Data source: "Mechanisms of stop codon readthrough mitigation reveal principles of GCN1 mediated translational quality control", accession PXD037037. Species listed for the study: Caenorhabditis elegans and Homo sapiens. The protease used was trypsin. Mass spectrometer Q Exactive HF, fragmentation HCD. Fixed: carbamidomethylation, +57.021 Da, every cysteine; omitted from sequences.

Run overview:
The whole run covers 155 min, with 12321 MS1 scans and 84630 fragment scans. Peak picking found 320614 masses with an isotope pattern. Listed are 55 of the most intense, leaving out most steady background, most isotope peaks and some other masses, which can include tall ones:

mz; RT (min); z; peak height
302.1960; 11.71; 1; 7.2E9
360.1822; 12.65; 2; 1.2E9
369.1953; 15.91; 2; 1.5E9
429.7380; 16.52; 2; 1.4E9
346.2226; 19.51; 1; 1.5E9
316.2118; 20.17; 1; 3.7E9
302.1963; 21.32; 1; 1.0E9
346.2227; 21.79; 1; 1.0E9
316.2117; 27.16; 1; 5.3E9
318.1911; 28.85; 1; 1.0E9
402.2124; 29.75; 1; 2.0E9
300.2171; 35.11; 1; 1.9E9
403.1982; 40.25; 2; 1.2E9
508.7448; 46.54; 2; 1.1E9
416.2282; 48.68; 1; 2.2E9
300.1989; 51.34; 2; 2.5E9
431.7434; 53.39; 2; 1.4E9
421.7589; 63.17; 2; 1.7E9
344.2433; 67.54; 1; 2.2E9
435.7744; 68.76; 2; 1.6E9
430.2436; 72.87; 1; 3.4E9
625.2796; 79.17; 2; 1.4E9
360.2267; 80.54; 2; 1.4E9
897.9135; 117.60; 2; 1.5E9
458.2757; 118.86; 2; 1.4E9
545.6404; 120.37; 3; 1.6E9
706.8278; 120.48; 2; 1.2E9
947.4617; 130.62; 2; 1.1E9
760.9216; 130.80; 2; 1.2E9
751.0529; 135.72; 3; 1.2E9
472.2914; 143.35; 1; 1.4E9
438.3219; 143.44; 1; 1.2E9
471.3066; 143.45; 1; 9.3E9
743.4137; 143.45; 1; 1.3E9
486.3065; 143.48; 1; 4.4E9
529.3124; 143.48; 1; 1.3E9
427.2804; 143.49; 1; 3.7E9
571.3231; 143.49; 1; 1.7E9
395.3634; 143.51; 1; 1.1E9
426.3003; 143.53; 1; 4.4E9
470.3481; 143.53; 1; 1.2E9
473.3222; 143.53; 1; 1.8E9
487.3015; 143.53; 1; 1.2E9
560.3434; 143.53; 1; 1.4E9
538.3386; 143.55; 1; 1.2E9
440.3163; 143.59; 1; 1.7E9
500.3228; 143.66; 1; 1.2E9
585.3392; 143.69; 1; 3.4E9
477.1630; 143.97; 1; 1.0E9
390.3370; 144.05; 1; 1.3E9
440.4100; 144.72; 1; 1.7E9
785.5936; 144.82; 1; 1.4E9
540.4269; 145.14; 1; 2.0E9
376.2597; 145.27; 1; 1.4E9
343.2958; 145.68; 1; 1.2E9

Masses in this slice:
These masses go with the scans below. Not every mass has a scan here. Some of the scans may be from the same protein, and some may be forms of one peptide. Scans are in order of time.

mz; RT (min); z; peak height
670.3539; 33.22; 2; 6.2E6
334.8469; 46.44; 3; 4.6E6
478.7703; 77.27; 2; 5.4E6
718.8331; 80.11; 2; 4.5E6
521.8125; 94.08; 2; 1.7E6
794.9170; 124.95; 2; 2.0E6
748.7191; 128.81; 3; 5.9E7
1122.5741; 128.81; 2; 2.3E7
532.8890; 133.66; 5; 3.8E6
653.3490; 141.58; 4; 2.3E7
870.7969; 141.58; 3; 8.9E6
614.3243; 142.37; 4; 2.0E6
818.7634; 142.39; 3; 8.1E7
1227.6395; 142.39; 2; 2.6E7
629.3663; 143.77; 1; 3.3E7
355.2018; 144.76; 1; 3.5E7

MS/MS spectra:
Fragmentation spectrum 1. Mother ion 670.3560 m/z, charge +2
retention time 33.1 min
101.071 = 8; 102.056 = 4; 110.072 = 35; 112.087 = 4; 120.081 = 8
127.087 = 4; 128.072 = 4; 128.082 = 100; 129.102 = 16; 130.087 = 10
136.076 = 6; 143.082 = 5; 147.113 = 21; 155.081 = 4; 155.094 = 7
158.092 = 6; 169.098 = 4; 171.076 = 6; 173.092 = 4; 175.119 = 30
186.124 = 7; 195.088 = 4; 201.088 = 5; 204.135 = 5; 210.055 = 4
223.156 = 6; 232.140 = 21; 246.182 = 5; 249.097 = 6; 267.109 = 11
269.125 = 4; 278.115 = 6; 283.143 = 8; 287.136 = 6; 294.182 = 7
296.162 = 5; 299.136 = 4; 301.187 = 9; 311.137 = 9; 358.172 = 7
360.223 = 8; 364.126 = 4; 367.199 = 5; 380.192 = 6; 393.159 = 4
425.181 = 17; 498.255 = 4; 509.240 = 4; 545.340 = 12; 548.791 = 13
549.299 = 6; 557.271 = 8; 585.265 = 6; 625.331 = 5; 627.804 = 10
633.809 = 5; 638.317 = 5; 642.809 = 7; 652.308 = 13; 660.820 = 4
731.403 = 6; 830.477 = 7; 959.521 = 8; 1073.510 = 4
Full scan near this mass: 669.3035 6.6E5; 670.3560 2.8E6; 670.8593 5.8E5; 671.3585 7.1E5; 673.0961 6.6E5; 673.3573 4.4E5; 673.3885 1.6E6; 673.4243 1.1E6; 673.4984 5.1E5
Peptide matches: {"LEHEVADLREK via the M+1 peak": 0.99}
Ions assigned:
101.071 = 8 <unknown>; 102.056 = 4 <imm. E>; 110.072 = 35 <imm. H>; 112.087 = 4 <imm. R-17>; 120.081 = 8 <unknown>
127.087 = 4 <unknown>; 128.072 = 4 <unknown>; 128.082 = 100 <unknown>; 129.102 = 16 <y1-18>; 130.087 = 10 <y1-17>
136.076 = 6 <unknown>; 143.082 = 5 <unknown>; 147.113 = 21 <y1>; 155.081 = 4 <unknown>; 155.094 = 7 <unknown>
158.092 = 6 <unknown>; 169.098 = 4 <unknown>; 171.076 = 6 <unknown>; 173.092 = 4 <unknown>; 175.119 = 30 <unknown>
186.124 = 7 <unknown>; 195.088 = 4 <unknown>; 201.088 = 5 <unknown>; 204.135 = 5 <unknown>; 210.055 = 4 <unknown>
223.156 = 6 <unknown>; 232.140 = 21 <unknown>; 246.182 = 5 <unknown>; 249.097 = 6 <unknown>; 267.109 = 11 <unknown>
269.125 = 4 <unknown>; 278.115 = 6 <unknown>; 283.143 = 8 <unknown>; 287.136 = 6 <unknown>; 294.182 = 7 <unknown>
296.162 = 5 <unknown>; 299.136 = 4 <unknown>; 301.187 = 9 <unknown>; 311.137 = 9 <unknown>; 358.172 = 7 <unknown>
360.223 = 8 <unknown>; 364.126 = 4 <unknown>; 367.199 = 5 <unknown>; 380.192 = 6 <b3>; 393.159 = 4 <unknown>
425.181 = 17 <unknown>; 498.255 = 4 <unknown>; 509.240 = 4 <b4>; 545.340 = 12 <y4>; 548.791 = 13 <y9^2>
549.299 = 6 <unknown>; 557.271 = 8 <unknown>; 585.265 = 6 <unknown>; 625.331 = 5 <unknown>; 627.804 = 10 <unknown>
633.809 = 5 <unknown>; 638.317 = 5 <unknown>; 642.809 = 7 <unknown>; 652.308 = 13 <unknown>; 660.820 = 4 <unknown>
731.403 = 6 <y6>; 830.477 = 7 <y7>; 959.521 = 8 <y8>; 1073.510 = 4 <unknown>

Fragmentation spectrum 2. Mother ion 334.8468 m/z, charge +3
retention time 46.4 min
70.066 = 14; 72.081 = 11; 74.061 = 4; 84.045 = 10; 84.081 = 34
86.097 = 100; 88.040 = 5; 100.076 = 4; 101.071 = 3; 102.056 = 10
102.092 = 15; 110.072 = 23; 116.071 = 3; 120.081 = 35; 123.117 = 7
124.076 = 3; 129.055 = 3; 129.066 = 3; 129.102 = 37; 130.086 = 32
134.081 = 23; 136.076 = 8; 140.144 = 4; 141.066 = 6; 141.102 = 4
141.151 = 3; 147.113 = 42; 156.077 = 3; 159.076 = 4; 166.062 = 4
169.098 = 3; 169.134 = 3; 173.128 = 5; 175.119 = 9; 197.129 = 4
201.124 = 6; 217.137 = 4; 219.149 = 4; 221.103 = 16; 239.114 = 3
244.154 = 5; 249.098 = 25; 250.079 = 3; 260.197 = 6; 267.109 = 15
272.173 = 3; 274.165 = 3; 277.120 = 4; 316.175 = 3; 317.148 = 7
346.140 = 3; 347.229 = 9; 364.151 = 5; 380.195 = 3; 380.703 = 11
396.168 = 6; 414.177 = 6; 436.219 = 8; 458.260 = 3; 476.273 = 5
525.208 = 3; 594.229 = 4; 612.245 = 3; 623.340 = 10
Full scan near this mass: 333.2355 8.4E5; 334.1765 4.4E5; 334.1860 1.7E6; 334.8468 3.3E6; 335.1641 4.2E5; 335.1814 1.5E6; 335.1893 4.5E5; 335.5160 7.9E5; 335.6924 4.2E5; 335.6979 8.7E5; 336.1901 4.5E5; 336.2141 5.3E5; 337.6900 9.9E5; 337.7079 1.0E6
Peptide matches: {"LEHFESLK": 0.99}
Ions assigned:
70.066 = 14 <unknown>; 72.081 = 11 <unknown>; 74.061 = 4 <y1^2>; 84.045 = 10 <imm. E-18>; 84.081 = 34 <imm. K-17>
86.097 = 100 <imm. L/I>; 88.040 = 5 <unknown>; 100.076 = 4 <unknown>; 101.071 = 3 <unknown>; 102.056 = 10 <imm. E>
102.092 = 15 <unknown>; 110.072 = 23 <imm. H>; 116.071 = 3 <unknown>; 120.081 = 35 <imm. F>; 123.117 = 7 <unknown>
124.076 = 3 <unknown>; 129.055 = 3 <unknown>; 129.066 = 3 <unknown>; 129.102 = 37 <y1-18>; 130.086 = 32 <y1-17>
134.081 = 23 <unknown>; 136.076 = 8 <unknown>; 140.144 = 4 <unknown>; 141.066 = 6 <unknown>; 141.102 = 4 <unknown>
141.151 = 3 <unknown>; 147.113 = 42 <y1>; 156.077 = 3 <unknown>; 159.076 = 4 <unknown>; 166.062 = 4 <unknown>
169.098 = 3 <unknown>; 169.134 = 3 <unknown>; 173.128 = 5 <internal-SL-28>; 175.119 = 9 <unknown>; 197.129 = 4 <unknown>
201.124 = 6 <internal-SL>; 217.137 = 4 <unknown>; 219.149 = 4 <unknown>; 221.103 = 16 <unknown>; 239.114 = 3 <internal-EH-28>
244.154 = 5 <unknown>; 249.098 = 25 <internal-EH-18>; 250.079 = 3 <unknown>; 260.197 = 6 <y2>; 267.109 = 15 <internal-EH>
272.173 = 3 <unknown>; 274.165 = 3 <unknown>; 277.120 = 4 <internal-FE>; 316.175 = 3 <unknown>; 317.148 = 7 <unknown>
346.140 = 3 <internal-FES-18>; 347.229 = 9 <y3>; 364.151 = 5 <internal-FES>; 380.195 = 3 <b3>; 380.703 = 11 <y6^2>
396.168 = 6 <internal-EHF-18>; 414.177 = 6 <internal-EHF>; 436.219 = 8 <y7-18^2>; 458.260 = 3 <y4-18>; 476.273 = 5 <y4>
525.208 = 3 <unknown>; 594.229 = 4 <unknown>; 612.245 = 3 <unknown>; 623.340 = 10 <y5>

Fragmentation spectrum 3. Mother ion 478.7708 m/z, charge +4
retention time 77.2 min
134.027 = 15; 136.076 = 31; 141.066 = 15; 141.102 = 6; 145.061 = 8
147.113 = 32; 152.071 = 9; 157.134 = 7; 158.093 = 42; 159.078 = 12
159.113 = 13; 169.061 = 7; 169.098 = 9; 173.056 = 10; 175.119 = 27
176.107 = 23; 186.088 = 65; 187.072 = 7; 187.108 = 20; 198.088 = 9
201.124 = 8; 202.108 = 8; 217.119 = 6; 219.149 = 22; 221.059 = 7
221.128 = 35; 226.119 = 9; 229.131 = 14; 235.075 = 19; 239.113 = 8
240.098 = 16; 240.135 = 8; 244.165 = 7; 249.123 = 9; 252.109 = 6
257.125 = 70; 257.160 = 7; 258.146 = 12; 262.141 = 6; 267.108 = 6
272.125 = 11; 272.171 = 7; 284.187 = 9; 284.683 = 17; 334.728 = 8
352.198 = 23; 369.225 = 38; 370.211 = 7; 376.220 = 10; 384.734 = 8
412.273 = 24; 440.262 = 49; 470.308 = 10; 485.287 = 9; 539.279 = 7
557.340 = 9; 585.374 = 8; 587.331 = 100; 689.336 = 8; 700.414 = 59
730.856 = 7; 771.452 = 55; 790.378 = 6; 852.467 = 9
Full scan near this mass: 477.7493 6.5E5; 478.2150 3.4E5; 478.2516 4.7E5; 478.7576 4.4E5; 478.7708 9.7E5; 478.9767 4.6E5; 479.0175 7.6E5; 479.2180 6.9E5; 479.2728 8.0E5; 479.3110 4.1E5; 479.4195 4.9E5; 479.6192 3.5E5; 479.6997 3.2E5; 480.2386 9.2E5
Peptide matches: no peptide assigned

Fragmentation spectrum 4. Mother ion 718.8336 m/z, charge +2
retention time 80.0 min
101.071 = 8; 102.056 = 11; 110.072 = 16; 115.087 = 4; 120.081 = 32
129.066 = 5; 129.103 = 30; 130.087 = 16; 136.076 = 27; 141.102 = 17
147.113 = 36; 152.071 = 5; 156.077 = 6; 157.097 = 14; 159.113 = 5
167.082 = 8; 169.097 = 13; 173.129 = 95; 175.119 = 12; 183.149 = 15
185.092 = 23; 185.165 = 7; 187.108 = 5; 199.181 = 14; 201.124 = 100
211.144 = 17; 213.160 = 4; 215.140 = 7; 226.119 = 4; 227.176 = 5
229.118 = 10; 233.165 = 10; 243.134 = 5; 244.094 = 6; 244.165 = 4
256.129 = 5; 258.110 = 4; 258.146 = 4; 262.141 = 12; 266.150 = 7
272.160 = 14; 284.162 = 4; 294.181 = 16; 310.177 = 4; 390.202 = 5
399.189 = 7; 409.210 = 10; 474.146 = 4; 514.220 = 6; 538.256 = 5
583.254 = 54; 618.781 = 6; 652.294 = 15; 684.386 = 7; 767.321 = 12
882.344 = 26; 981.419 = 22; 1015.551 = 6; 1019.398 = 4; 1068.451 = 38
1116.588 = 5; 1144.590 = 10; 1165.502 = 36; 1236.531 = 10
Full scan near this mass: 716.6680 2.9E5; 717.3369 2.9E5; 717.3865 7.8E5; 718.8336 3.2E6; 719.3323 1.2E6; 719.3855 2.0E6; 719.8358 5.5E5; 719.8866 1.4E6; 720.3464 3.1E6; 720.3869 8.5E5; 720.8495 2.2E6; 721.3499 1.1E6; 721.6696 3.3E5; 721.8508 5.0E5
Peptide matches: {"SIAPSVDDNEFDK": 0.99}
Ions assigned:
101.071 = 8 <unknown>; 102.056 = 11 <imm. E>; 110.072 = 16 <unknown>; 115.087 = 4 <unknown>; 120.081 = 32 <imm. F>
129.066 = 5 <unknown>; 129.103 = 30 <y1-18>; 130.087 = 16 <y1-17>; 136.076 = 27 <unknown>; 141.102 = 17 <internal-AP-28>
147.113 = 36 <y1>; 152.071 = 5 <unknown>; 156.077 = 6 <unknown>; 157.097 = 14 <internal-PS-28>; 159.113 = 5 <internal-SV-28>
167.082 = 8 <internal-PS-18>; 169.097 = 13 <internal-AP>; 173.129 = 95 <a2>; 175.119 = 12 <unknown>; 183.149 = 15 <unknown>
185.092 = 23 <internal-PS>; 185.165 = 7 <unknown>; 187.108 = 5 <internal-SV>; 199.181 = 14 <unknown>; 201.124 = 100 <b2>
211.144 = 17 <unknown>; 213.160 = 4 <unknown>; 215.140 = 7 <unknown>; 226.119 = 4 <unknown>; 227.176 = 5 <unknown>
229.118 = 10 <unknown>; 233.165 = 10 <unknown>; 243.134 = 5 <unknown>; 244.094 = 6 <internal-NE>; 244.165 = 4 <a3>
256.129 = 5 <internal-APS>; 258.110 = 4 <unknown>; 258.146 = 4 <unknown>; 262.141 = 12 <y2>; 266.150 = 7 <internal-PSV-18>
272.160 = 14 <b3>; 284.162 = 4 <internal-PSV>; 294.181 = 16 <unknown>; 310.177 = 4 <unknown>; 390.202 = 5 <unknown>
399.189 = 7 <internal-PSVD>; 409.210 = 10 <y3>; 474.146 = 4 <internal-DDNE>; 514.220 = 6 <unknown>; 538.256 = 5 <y4>
583.254 = 54 <y10^2>; 618.781 = 6 <y11^2>; 652.294 = 15 <y5>; 684.386 = 7 <unknown>; 767.321 = 12 <y6>
882.344 = 26 <y7>; 981.419 = 22 <y8>; 1015.551 = 6 <unknown>; 1019.398 = 4 <unknown>; 1068.451 = 38 <y9>
1116.588 = 5 <unknown>; 1144.590 = 10 <unknown>; 1165.502 = 36 <y10>; 1236.531 = 10 <y11>

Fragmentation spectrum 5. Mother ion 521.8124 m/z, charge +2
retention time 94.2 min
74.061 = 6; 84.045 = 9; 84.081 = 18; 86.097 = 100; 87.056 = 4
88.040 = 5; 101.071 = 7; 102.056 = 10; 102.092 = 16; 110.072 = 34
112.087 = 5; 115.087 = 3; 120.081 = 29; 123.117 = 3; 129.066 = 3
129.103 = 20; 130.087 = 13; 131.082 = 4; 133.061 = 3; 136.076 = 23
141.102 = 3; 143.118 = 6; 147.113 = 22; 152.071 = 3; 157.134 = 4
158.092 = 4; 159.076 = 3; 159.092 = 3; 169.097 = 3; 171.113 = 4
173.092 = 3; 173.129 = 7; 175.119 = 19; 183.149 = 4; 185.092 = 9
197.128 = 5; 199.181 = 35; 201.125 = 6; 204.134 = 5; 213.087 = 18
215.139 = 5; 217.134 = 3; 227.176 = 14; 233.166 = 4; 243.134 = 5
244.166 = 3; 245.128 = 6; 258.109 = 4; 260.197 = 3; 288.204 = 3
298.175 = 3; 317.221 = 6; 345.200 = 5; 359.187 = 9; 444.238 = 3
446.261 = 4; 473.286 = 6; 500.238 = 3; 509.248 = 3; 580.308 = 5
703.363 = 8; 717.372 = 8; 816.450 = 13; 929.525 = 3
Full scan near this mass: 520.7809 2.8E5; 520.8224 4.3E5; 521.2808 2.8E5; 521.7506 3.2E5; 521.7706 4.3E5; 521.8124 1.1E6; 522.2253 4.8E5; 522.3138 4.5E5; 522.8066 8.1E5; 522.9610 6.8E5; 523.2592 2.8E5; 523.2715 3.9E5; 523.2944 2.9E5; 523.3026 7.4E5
Peptide matches: {"LLIEQELGK": 0.99}
Ions assigned:
74.061 = 6 <unknown>; 84.045 = 9 <imm. E-18>; 84.081 = 18 <imm. K-17>; 86.097 = 100 <imm. L/I>; 87.056 = 4 <unknown>
88.040 = 5 <unknown>; 101.071 = 7 <imm. Q>; 102.056 = 10 <imm. E>; 102.092 = 16 <unknown>; 110.072 = 34 <unknown>
112.087 = 5 <unknown>; 115.087 = 3 <unknown>; 120.081 = 29 <unknown>; 123.117 = 3 <unknown>; 129.066 = 3 <unknown>
129.103 = 20 <y1-18>; 130.087 = 13 <y1-17>; 131.082 = 4 <unknown>; 133.061 = 3 <unknown>; 136.076 = 23 <unknown>
141.102 = 3 <unknown>; 143.118 = 6 <unknown>; 147.113 = 22 <y1>; 152.071 = 3 <unknown>; 157.134 = 4 <unknown>
158.092 = 4 <unknown>; 159.076 = 3 <unknown>; 159.092 = 3 <unknown>; 169.097 = 3 <unknown>; 171.113 = 4 <unknown>
173.092 = 3 <unknown>; 173.129 = 7 <unknown>; 175.119 = 19 <unknown>; 183.149 = 4 <unknown>; 185.092 = 9 <unknown>
197.128 = 5 <unknown>; 199.181 = 35 <a2>; 201.125 = 6 <unknown>; 204.134 = 5 <y2>; 213.087 = 18 <unknown>
215.139 = 5 <unknown>; 217.134 = 3 <unknown>; 227.176 = 14 <b2>; 233.166 = 4 <unknown>; 243.134 = 5 <unknown>
244.166 = 3 <unknown>; 245.128 = 6 <unknown>; 258.109 = 4 <unknown>; 260.197 = 3 <unknown>; 288.204 = 3 <unknown>
298.175 = 3 <unknown>; 317.221 = 6 <y3>; 345.200 = 5 <unknown>; 359.187 = 9 <unknown>; 444.238 = 3 <unknown>
446.261 = 4 <y4>; 473.286 = 6 <unknown>; 500.238 = 3 <internal-IEQE>; 509.248 = 3 <unknown>; 580.308 = 5 <unknown>
703.363 = 8 <y6>; 717.372 = 8 <unknown>; 816.450 = 13 <y7>; 929.525 = 3 <y8>

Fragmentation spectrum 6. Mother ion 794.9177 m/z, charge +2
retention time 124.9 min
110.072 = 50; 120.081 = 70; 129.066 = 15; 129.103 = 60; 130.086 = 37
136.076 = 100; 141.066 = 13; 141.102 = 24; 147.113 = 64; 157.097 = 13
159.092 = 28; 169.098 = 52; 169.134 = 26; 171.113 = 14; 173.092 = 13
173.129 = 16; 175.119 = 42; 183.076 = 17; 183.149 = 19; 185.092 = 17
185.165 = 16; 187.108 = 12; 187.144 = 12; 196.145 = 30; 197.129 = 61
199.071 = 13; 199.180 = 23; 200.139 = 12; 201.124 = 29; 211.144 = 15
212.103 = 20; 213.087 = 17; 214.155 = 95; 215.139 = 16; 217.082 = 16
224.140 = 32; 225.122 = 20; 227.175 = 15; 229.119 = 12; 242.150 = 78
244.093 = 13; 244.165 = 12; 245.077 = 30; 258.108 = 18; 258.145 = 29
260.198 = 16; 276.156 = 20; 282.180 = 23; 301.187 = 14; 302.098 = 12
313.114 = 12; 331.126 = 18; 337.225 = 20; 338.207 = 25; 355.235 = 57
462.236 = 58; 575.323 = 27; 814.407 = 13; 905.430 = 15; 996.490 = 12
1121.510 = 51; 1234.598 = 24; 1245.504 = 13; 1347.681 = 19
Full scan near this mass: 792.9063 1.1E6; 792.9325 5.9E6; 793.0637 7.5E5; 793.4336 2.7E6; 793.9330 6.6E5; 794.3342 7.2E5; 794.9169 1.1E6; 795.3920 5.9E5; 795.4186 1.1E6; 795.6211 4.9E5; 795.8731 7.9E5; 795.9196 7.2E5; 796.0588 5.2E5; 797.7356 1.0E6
Peptide matches: {"QLLLSENSEIWEK": 0.99}
Ions assigned:
110.072 = 50 <unknown>; 120.081 = 70 <unknown>; 129.066 = 15 <unknown>; 129.103 = 60 <y1-18>; 130.086 = 37 <y1-17>
136.076 = 100 <unknown>; 141.066 = 13 <unknown>; 141.102 = 24 <unknown>; 147.113 = 64 <y1>; 157.097 = 13 <unknown>
159.092 = 28 <imm. W>; 169.098 = 52 <unknown>; 169.134 = 26 <unknown>; 171.113 = 14 <unknown>; 173.092 = 13 <unknown>
173.129 = 16 <unknown>; 175.119 = 42 <unknown>; 183.076 = 17 <unknown>; 183.149 = 19 <unknown>; 185.092 = 17 <unknown>
185.165 = 16 <unknown>; 187.108 = 12 <unknown>; 187.144 = 12 <unknown>; 196.145 = 30 <unknown>; 197.129 = 61 <unknown>
199.071 = 13 <unknown>; 199.180 = 23 <unknown>; 200.139 = 12 <unknown>; 201.124 = 29 <unknown>; 211.144 = 15 <unknown>
212.103 = 20 <unknown>; 213.087 = 17 <unknown>; 214.155 = 95 <a2>; 215.139 = 16 <unknown>; 217.082 = 16 <unknown>
224.140 = 32 <b2-18>; 225.122 = 20 <b2-17>; 227.175 = 15 <unknown>; 229.119 = 12 <unknown>; 242.150 = 78 <b2>
244.093 = 13 <unknown>; 244.165 = 12 <unknown>; 245.077 = 30 <unknown>; 258.108 = 18 <unknown>; 258.145 = 29 <y2-18>
260.198 = 16 <unknown>; 276.156 = 20 <y2>; 282.180 = 23 <unknown>; 301.187 = 14 <unknown>; 302.098 = 12 <unknown>
313.114 = 12 <internal-SEN-18>; 331.126 = 18 <internal-SEN>; 337.225 = 20 <b3-18>; 338.207 = 25 <b3-17>; 355.235 = 57 <b3>
462.236 = 58 <y3>; 575.323 = 27 <y4>; 814.407 = 13 <unknown>; 905.430 = 15 <y7>; 996.490 = 12 <unknown>
1121.510 = 51 <y9>; 1234.598 = 24 <y10>; 1245.504 = 13 <unknown>; 1347.681 = 19 <y11>

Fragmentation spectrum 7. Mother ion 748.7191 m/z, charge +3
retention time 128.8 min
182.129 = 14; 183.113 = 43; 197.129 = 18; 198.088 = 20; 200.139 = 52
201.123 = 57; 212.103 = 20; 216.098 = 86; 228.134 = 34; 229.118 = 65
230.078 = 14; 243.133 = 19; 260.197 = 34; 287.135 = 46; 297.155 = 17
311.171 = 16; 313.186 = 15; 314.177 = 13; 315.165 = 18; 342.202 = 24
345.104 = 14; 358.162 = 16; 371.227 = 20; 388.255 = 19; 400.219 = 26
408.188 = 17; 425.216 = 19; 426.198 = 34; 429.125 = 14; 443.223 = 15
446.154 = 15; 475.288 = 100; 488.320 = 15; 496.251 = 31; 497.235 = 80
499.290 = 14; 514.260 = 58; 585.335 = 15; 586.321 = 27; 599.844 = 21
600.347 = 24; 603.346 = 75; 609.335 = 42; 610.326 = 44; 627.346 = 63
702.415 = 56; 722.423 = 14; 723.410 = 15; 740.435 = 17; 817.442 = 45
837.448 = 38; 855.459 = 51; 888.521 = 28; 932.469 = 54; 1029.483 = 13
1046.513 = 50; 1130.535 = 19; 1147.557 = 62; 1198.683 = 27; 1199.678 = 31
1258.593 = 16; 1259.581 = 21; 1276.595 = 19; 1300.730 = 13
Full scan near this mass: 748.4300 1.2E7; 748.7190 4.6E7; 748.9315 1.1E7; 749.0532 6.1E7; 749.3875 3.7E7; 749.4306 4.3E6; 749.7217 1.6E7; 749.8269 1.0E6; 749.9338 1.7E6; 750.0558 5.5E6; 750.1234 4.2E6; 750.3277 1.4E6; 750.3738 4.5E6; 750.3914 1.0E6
Peptide matches: {"QVSQALIDLETNDDVQSQLK": 0.99}
Ions assigned:
182.129 = 14 <unknown>; 183.113 = 43 <unknown>; 197.129 = 18 <unknown>; 198.088 = 20 <internal-SQ-18>; 200.139 = 52 <a2>
201.123 = 57 <internal-ID-28>; 212.103 = 20 <unknown>; 216.098 = 86 <internal-SQ>; 228.134 = 34 <b2>; 229.118 = 65 <internal-ID>
230.078 = 14 <internal-ND>; 243.133 = 19 <internal-LE>; 260.197 = 34 <y2>; 287.135 = 46 <internal-SQA>; 297.155 = 17 <b3-18>
311.171 = 16 <unknown>; 313.186 = 15 <internal-QAL>; 314.177 = 13 <unknown>; 315.165 = 18 <b3>; 342.202 = 24 <internal-LID>
345.104 = 14 <internal-NDD>; 358.162 = 16 <internal-DLE>; 371.227 = 20 <y3-17>; 388.255 = 19 <y3>; 400.219 = 26 <y7-18^2>
408.188 = 17 <unknown>; 425.216 = 19 <b4-18>; 426.198 = 34 <b4-17>; 429.125 = 14 <unknown>; 443.223 = 15 <b4>
446.154 = 15 <internal-TNDD>; 475.288 = 100 <y4>; 488.320 = 15 <unknown>; 496.251 = 31 <b5-18>; 497.235 = 80 <b5-17>
499.290 = 14 <unknown>; 514.260 = 58 <b5>; 585.335 = 15 <y5-18>; 586.321 = 27 <y5-17>; 599.844 = 21 <unknown>
600.347 = 24 <unknown>; 603.346 = 75 <y5>; 609.335 = 42 <b6-18>; 610.326 = 44 <b6-17>; 627.346 = 63 <b6>
702.415 = 56 <y6>; 722.423 = 14 <b7-18>; 723.410 = 15 <b7-17>; 740.435 = 17 <b7>; 817.442 = 45 <y7>
837.448 = 38 <b8-18>; 855.459 = 51 <b8>; 888.521 = 28 <unknown>; 932.469 = 54 <y8>; 1029.483 = 13 <y9-17>
1046.513 = 50 <y9>; 1130.535 = 19 <y10-17>; 1147.557 = 62 <y10>; 1198.683 = 27 <unknown>; 1199.678 = 31 <unknown>
1258.593 = 16 <y11-18>; 1259.581 = 21 <y11-17>; 1276.595 = 19 <y11>; 1300.730 = 13 <unknown>

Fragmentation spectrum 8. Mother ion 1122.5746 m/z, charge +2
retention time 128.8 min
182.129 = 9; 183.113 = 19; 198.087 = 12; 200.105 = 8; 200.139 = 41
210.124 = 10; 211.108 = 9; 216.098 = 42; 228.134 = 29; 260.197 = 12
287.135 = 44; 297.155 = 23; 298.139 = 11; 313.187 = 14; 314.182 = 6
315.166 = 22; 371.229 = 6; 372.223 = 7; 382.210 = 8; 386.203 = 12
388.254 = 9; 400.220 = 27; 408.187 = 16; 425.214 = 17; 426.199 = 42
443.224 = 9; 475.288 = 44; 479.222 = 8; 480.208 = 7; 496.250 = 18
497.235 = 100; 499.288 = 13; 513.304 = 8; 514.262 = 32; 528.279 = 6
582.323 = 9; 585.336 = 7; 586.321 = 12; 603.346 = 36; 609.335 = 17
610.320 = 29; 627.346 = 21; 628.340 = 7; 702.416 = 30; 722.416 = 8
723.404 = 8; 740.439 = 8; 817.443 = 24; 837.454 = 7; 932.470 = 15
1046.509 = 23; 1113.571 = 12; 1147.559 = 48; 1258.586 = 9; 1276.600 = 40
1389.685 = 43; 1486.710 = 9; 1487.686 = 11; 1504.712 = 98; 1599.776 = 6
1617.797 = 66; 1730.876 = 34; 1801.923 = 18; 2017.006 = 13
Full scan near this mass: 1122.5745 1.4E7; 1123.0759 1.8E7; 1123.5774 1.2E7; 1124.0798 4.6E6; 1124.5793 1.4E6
Same neutral mass as scan 7, in a different charge state and at about the same time. Recurring here: scan 7's y4, y5, y6, y7, y8, y9, y10 and y11.
Peptide matches: {"QVSQALIDLETNDDVQSQLK": 0.99}
Ions assigned:
182.129 = 9 <unknown>; 183.113 = 19 <unknown>; 198.087 = 12 <internal-SQ-18>; 200.105 = 8 <unknown>; 200.139 = 41 <a2>
210.124 = 10 <b2-18>; 211.108 = 9 <b2-17>; 216.098 = 42 <internal-SQ>; 228.134 = 29 <b2>; 260.197 = 12 <y2>
287.135 = 44 <internal-SQA>; 297.155 = 23 <b3-18>; 298.139 = 11 <b3-17>; 313.187 = 14 <internal-QAL>; 314.182 = 6 <unknown>
315.166 = 22 <b3>; 371.229 = 6 <y3-17>; 372.223 = 7 <unknown>; 382.210 = 8 <unknown>; 386.203 = 12 <internal-VSQA>
388.254 = 9 <y3>; 400.220 = 27 <internal-SQAL>; 408.187 = 16 <unknown>; 425.214 = 17 <b4-18>; 426.199 = 42 <b4-17>
443.224 = 9 <b4>; 475.288 = 44 <y4>; 479.222 = 8 <unknown>; 480.208 = 7 <unknown>; 496.250 = 18 <b5-18>
497.235 = 100 <b5-17>; 499.288 = 13 <unknown>; 513.304 = 8 <unknown>; 514.262 = 32 <b5>; 528.279 = 6 <unknown>
582.323 = 9 <unknown>; 585.336 = 7 <y5-18>; 586.321 = 12 <y5-17>; 603.346 = 36 <y5>; 609.335 = 17 <b6-18>
610.320 = 29 <b6-17>; 627.346 = 21 <b6>; 628.340 = 7 <unknown>; 702.416 = 30 <y6>; 722.416 = 8 <b7-18>
723.404 = 8 <b7-17>; 740.439 = 8 <unknown>; 817.443 = 24 <y7>; 837.454 = 7 <b8-18>; 932.470 = 15 <y8>
1046.509 = 23 <y9>; 1113.571 = 12 <parent-18^2>; 1147.559 = 48 <y10>; 1258.586 = 9 <y11-18>; 1276.600 = 40 <y11>
1389.685 = 43 <y12>; 1486.710 = 9 <y13-18>; 1487.686 = 11 <y13-17>; 1504.712 = 98 <y13>; 1599.776 = 6 <y14-18>
1617.797 = 66 <y14>; 1730.876 = 34 <y15>; 1801.923 = 18 <y16>; 2017.006 = 13 <y18>

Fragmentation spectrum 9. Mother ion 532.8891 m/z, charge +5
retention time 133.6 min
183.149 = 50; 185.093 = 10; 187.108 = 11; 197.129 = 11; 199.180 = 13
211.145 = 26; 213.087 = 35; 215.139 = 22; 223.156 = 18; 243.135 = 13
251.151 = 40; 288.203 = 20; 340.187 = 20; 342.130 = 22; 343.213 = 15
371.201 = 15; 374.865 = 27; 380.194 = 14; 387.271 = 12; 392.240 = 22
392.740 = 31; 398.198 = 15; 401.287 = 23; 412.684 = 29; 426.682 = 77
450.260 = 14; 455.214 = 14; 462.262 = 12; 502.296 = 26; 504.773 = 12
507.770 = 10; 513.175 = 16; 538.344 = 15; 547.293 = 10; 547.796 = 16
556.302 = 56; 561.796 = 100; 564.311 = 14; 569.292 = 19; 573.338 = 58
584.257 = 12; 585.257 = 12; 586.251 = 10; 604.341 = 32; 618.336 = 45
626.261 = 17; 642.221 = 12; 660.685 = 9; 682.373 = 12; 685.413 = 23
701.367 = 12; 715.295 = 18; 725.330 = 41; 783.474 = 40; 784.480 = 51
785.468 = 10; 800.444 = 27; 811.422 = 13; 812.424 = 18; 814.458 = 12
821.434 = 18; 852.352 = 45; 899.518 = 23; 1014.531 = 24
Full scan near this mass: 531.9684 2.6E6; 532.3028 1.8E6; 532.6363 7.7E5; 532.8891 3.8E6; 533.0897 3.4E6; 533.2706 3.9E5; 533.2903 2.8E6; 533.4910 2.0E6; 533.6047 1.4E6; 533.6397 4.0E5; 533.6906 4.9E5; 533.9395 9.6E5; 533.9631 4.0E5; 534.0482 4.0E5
Peptide matches: {"HLELAHLHGNLLSNPDVDFHIIR": 0.99}
Ions assigned:
183.149 = 50 <unknown>; 185.093 = 10 <unknown>; 187.108 = 11 <unknown>; 197.129 = 11 <unknown>; 199.180 = 13 <unknown>
211.145 = 26 <unknown>; 213.087 = 35 <unknown>; 215.139 = 22 <unknown>; 223.156 = 18 <a2>; 243.135 = 13 <unknown>
251.151 = 40 <b2>; 288.203 = 20 <y2>; 340.187 = 20 <unknown>; 342.130 = 22 <unknown>; 343.213 = 15 <y5^2>
371.201 = 15 <y9^3>; 374.865 = 27 <b10^3>; 380.194 = 14 <b3>; 387.271 = 12 <unknown>; 392.240 = 22 <unknown>
392.740 = 31 <unknown>; 398.198 = 15 <unknown>; 401.287 = 23 <y3>; 412.684 = 29 <unknown>; 426.682 = 77 <unknown>
450.260 = 14 <y7^2>; 455.214 = 14 <unknown>; 462.262 = 12 <unknown>; 502.296 = 26 <unknown>; 504.773 = 12 <b9^2>
507.770 = 10 <y8^2>; 513.175 = 16 <unknown>; 538.344 = 15 <y4>; 547.293 = 10 <y9-18^2>; 547.796 = 16 <y9-17^2>
556.302 = 56 <y9^2>; 561.796 = 100 <b10^2>; 564.311 = 14 <b5>; 569.292 = 19 <unknown>; 573.338 = 58 <unknown>
584.257 = 12 <unknown>; 585.257 = 12 <unknown>; 586.251 = 10 <unknown>; 604.341 = 32 <unknown>; 618.336 = 45 <b11^2>
626.261 = 17 <unknown>; 642.221 = 12 <unknown>; 660.685 = 9 <unknown>; 682.373 = 12 <unknown>; 685.413 = 23 <y5>
701.367 = 12 <b6>; 715.295 = 18 <unknown>; 725.330 = 41 <unknown>; 783.474 = 40 <unknown>; 784.480 = 51 <unknown>
785.468 = 10 <unknown>; 800.444 = 27 <y6>; 811.422 = 13 <unknown>; 812.424 = 18 <unknown>; 814.458 = 12 <b7>
821.434 = 18 <unknown>; 852.352 = 45 <unknown>; 899.518 = 23 <y7>; 1014.531 = 24 <y8>
Probable second peptide in the scan: KVPDEIEPLADVLR (3+), giving y3 387.271, y4 502.296, b5 569.292, y5 573.338, b6 682.373, y7 783.474, b7 811.422

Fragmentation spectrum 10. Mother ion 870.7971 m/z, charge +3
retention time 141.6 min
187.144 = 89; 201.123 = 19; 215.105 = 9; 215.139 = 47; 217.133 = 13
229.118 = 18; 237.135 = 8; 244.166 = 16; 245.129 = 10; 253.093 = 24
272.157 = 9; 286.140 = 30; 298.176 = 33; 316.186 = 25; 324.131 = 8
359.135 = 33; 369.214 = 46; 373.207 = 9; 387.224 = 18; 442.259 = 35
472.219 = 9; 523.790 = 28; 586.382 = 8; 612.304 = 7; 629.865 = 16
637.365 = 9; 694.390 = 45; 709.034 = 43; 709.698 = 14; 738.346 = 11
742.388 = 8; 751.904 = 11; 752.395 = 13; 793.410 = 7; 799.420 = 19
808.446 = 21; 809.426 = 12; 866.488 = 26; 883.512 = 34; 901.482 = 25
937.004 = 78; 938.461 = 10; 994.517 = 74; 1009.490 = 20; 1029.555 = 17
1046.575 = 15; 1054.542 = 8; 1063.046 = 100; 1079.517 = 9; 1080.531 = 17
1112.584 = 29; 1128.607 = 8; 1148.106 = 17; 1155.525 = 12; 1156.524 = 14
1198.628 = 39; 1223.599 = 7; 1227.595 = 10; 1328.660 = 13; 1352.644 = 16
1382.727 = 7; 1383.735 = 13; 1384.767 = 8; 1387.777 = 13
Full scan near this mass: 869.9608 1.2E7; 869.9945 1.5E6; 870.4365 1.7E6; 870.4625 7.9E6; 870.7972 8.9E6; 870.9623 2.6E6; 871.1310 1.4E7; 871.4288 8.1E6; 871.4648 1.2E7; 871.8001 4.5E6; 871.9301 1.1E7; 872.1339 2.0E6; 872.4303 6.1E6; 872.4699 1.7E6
Peptide matches: {"TLTAVHDAWLDELVYPAEVVGRR": 0.99}
Ions assigned:
187.144 = 89 <a2>; 201.123 = 19 <internal-LD-28>; 215.105 = 9 <unknown>; 215.139 = 47 <b2>; 217.133 = 13 <unknown>
229.118 = 18 <internal-LD>; 237.135 = 8 <internal-VH>; 244.166 = 16 <unknown>; 245.129 = 10 <unknown>; 253.093 = 24 <internal-HD>
272.157 = 9 <unknown>; 286.140 = 30 <unknown>; 298.176 = 33 <b3-18>; 316.186 = 25 <b3>; 324.131 = 8 <internal-HDA>
359.135 = 33 <unknown>; 369.214 = 46 <b4-18>; 373.207 = 9 <unknown>; 387.224 = 18 <b4>; 442.259 = 35 <y8^2>
472.219 = 9 <unknown>; 523.790 = 28 <y9^2>; 586.382 = 8 <y5>; 612.304 = 7 <b11^2>; 629.865 = 16 <y11^2>
637.365 = 9 <unknown>; 694.390 = 45 <y12^2>; 709.034 = 43 <unknown>; 709.698 = 14 <unknown>; 738.346 = 11 <unknown>
742.388 = 8 <unknown>; 751.904 = 11 <y13^2>; 752.395 = 13 <unknown>; 793.410 = 7 <unknown>; 799.420 = 19 <y21^3>
808.446 = 21 <y14^2>; 809.426 = 12 <b8>; 866.488 = 26 <y8-17>; 883.512 = 34 <y8>; 901.482 = 25 <y15^2>
937.004 = 78 <y16^2>; 938.461 = 10 <unknown>; 994.517 = 74 <y17^2>; 1009.490 = 20 <unknown>; 1029.555 = 17 <y9-17>
1046.575 = 15 <y9>; 1054.542 = 8 <y18-17^2>; 1063.046 = 100 <y18^2>; 1079.517 = 9 <unknown>; 1080.531 = 17 <unknown>
1112.584 = 29 <y19^2>; 1128.607 = 8 <y10-17>; 1148.106 = 17 <y20^2>; 1155.525 = 12 <unknown>; 1156.524 = 14 <unknown>
1198.628 = 39 <y21^2>; 1223.599 = 7 <b11>; 1227.595 = 10 <unknown>; 1328.660 = 13 <unknown>; 1352.644 = 16 <b12>
1382.727 = 7 <unknown>; 1383.735 = 13 <unknown>; 1384.767 = 8 <unknown>; 1387.777 = 13 <y12>

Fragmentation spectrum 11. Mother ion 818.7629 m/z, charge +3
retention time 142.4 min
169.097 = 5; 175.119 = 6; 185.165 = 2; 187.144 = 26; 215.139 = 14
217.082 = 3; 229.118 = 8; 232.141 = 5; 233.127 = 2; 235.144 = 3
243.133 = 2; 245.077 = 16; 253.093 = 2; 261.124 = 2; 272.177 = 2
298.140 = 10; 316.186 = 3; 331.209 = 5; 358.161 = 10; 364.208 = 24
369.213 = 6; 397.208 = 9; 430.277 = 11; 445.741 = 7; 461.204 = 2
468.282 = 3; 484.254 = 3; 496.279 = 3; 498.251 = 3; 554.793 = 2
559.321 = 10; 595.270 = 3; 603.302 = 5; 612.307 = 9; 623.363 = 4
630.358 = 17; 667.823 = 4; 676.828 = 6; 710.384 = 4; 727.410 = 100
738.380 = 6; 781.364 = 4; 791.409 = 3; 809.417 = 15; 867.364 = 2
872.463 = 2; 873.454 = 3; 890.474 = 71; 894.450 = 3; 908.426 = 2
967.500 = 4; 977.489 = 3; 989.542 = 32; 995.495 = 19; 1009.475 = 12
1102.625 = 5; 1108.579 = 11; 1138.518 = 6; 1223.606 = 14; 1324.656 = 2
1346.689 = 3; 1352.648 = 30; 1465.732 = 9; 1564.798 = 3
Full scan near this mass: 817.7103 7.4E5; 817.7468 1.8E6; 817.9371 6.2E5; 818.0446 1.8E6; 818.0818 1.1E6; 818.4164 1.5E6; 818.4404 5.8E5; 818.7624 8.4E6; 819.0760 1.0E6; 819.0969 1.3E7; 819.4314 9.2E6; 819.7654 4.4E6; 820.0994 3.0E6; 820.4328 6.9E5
Against scan 10, this peptide measures about 156.10 Da lighter. The peaks in common include scan 10's b2, b3, b8, b11, b11^2 and b12. Moved by the same mass, divided by the ion's charge: that scan's y5 to 430.277 (y4 here), y8 to 727.410 (y7 here), y8^2 to 364.208 (y7^2 here), y9 to 890.474 (y8 here), y9^2 to 445.741 (y8^2 here).
Peptide matches: {"TLTAVHDAWLDELVYPAEVVGR": 0.99}
Ions assigned:
169.097 = 5 <internal-PA>; 175.119 = 6 <y1>; 185.165 = 2 <unknown>; 187.144 = 26 <a2>; 215.139 = 14 <b2>
217.082 = 3 <internal-DE-28>; 229.118 = 8 <internal-LD>; 232.141 = 5 <y2>; 233.127 = 2 <internal-YP-28>; 235.144 = 3 <unknown>
243.133 = 2 <internal-EL>; 245.077 = 16 <internal-DE>; 253.093 = 2 <internal-HD>; 261.124 = 2 <internal-YP>; 272.177 = 2 <unknown>
298.140 = 10 <internal-PAE>; 316.186 = 3 <b3>; 331.209 = 5 <y3>; 358.161 = 10 <internal-LDE>; 364.208 = 24 <y7^2>
369.213 = 6 <b4-18>; 397.208 = 9 <internal-PAEV>; 430.277 = 11 <y4>; 445.741 = 7 <y8^2>; 461.204 = 2 <internal-YPAE>
468.282 = 3 <b5-18>; 484.254 = 3 <unknown>; 496.279 = 3 <internal-PAEVV>; 498.251 = 3 <b9^2>; 554.793 = 2 <b10^2>
559.321 = 10 <y5>; 595.270 = 3 <unknown>; 603.302 = 5 <b11-18^2>; 612.307 = 9 <b11^2>; 623.363 = 4 <unknown>
630.358 = 17 <y6>; 667.823 = 4 <b12-18^2>; 676.828 = 6 <b12^2>; 710.384 = 4 <y7-17>; 727.410 = 100 <y7>
738.380 = 6 <b7>; 781.364 = 4 <unknown>; 791.409 = 3 <b8-18>; 809.417 = 15 <b8>; 867.364 = 2 <unknown>
872.463 = 2 <y8-18>; 873.454 = 3 <y8-17>; 890.474 = 71 <y8>; 894.450 = 3 <unknown>; 908.426 = 2 <unknown>
967.500 = 4 <a9>; 977.489 = 3 <b9-18>; 989.542 = 32 <y9>; 995.495 = 19 <b9>; 1009.475 = 12 <unknown>
1102.625 = 5 <y10>; 1108.579 = 11 <b10>; 1138.518 = 6 <unknown>; 1223.606 = 14 <b11>; 1324.656 = 2 <a12>
1346.689 = 3 <y12>; 1352.648 = 30 <b12>; 1465.732 = 9 <b13>; 1564.798 = 3 <b14>

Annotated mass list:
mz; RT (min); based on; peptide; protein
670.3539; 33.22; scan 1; LEHEVADLREK via the M+1 peak; lin-5
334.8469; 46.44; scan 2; LEHFESLK; Y54E10A.11
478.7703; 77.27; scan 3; unknown; -
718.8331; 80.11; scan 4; SIAPSVDDNEFDK; lin-5
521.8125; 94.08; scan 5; LLIEQELGK; Y54E10A.11
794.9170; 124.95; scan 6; QLLLSENSEIWEK; Y54E10A.11
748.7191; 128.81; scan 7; QVSQALIDLETNDDVQSQLK; rps-7
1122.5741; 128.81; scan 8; QVSQALIDLETNDDVQSQLK; rps-7
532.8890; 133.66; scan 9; HLELAHLHGNLLSNPDVDFHIIR; Y54E10A.11
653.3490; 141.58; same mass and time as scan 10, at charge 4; TLTAVHDAWLDELVYPAEVVGRR; rps-7
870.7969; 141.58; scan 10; TLTAVHDAWLDELVYPAEVVGRR; rps-7
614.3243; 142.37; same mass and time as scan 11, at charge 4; TLTAVHDAWLDELVYPAEVVGR; rps-7
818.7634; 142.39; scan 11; TLTAVHDAWLDELVYPAEVVGR; rps-7
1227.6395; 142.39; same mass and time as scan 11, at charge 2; TLTAVHDAWLDELVYPAEVVGR; rps-7
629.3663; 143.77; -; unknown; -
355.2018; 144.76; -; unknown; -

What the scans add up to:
- Scans 1 and 4: 2 peptides of Spindle apparatus protein lin-5 (lin-5, P45970). These scans cover residues 617-627 and 690-702 of its 821 residues.
- Scans 2, 5, 6 and 9: 4 peptides of E3 ubiquitin-protein ligase listerin (Y54E10A.11, Q65XX2). These scans cover residues 490-512, 572-584, 672-679 and 1287-1295 of its 1446 residues.
- Scans 7, 8, 10 and 11: 3 peptides of Small ribosomal subunit protein eS7 (rps-7, Q23312). These scans cover residues 22-41 and 121-143 of its 194 residues.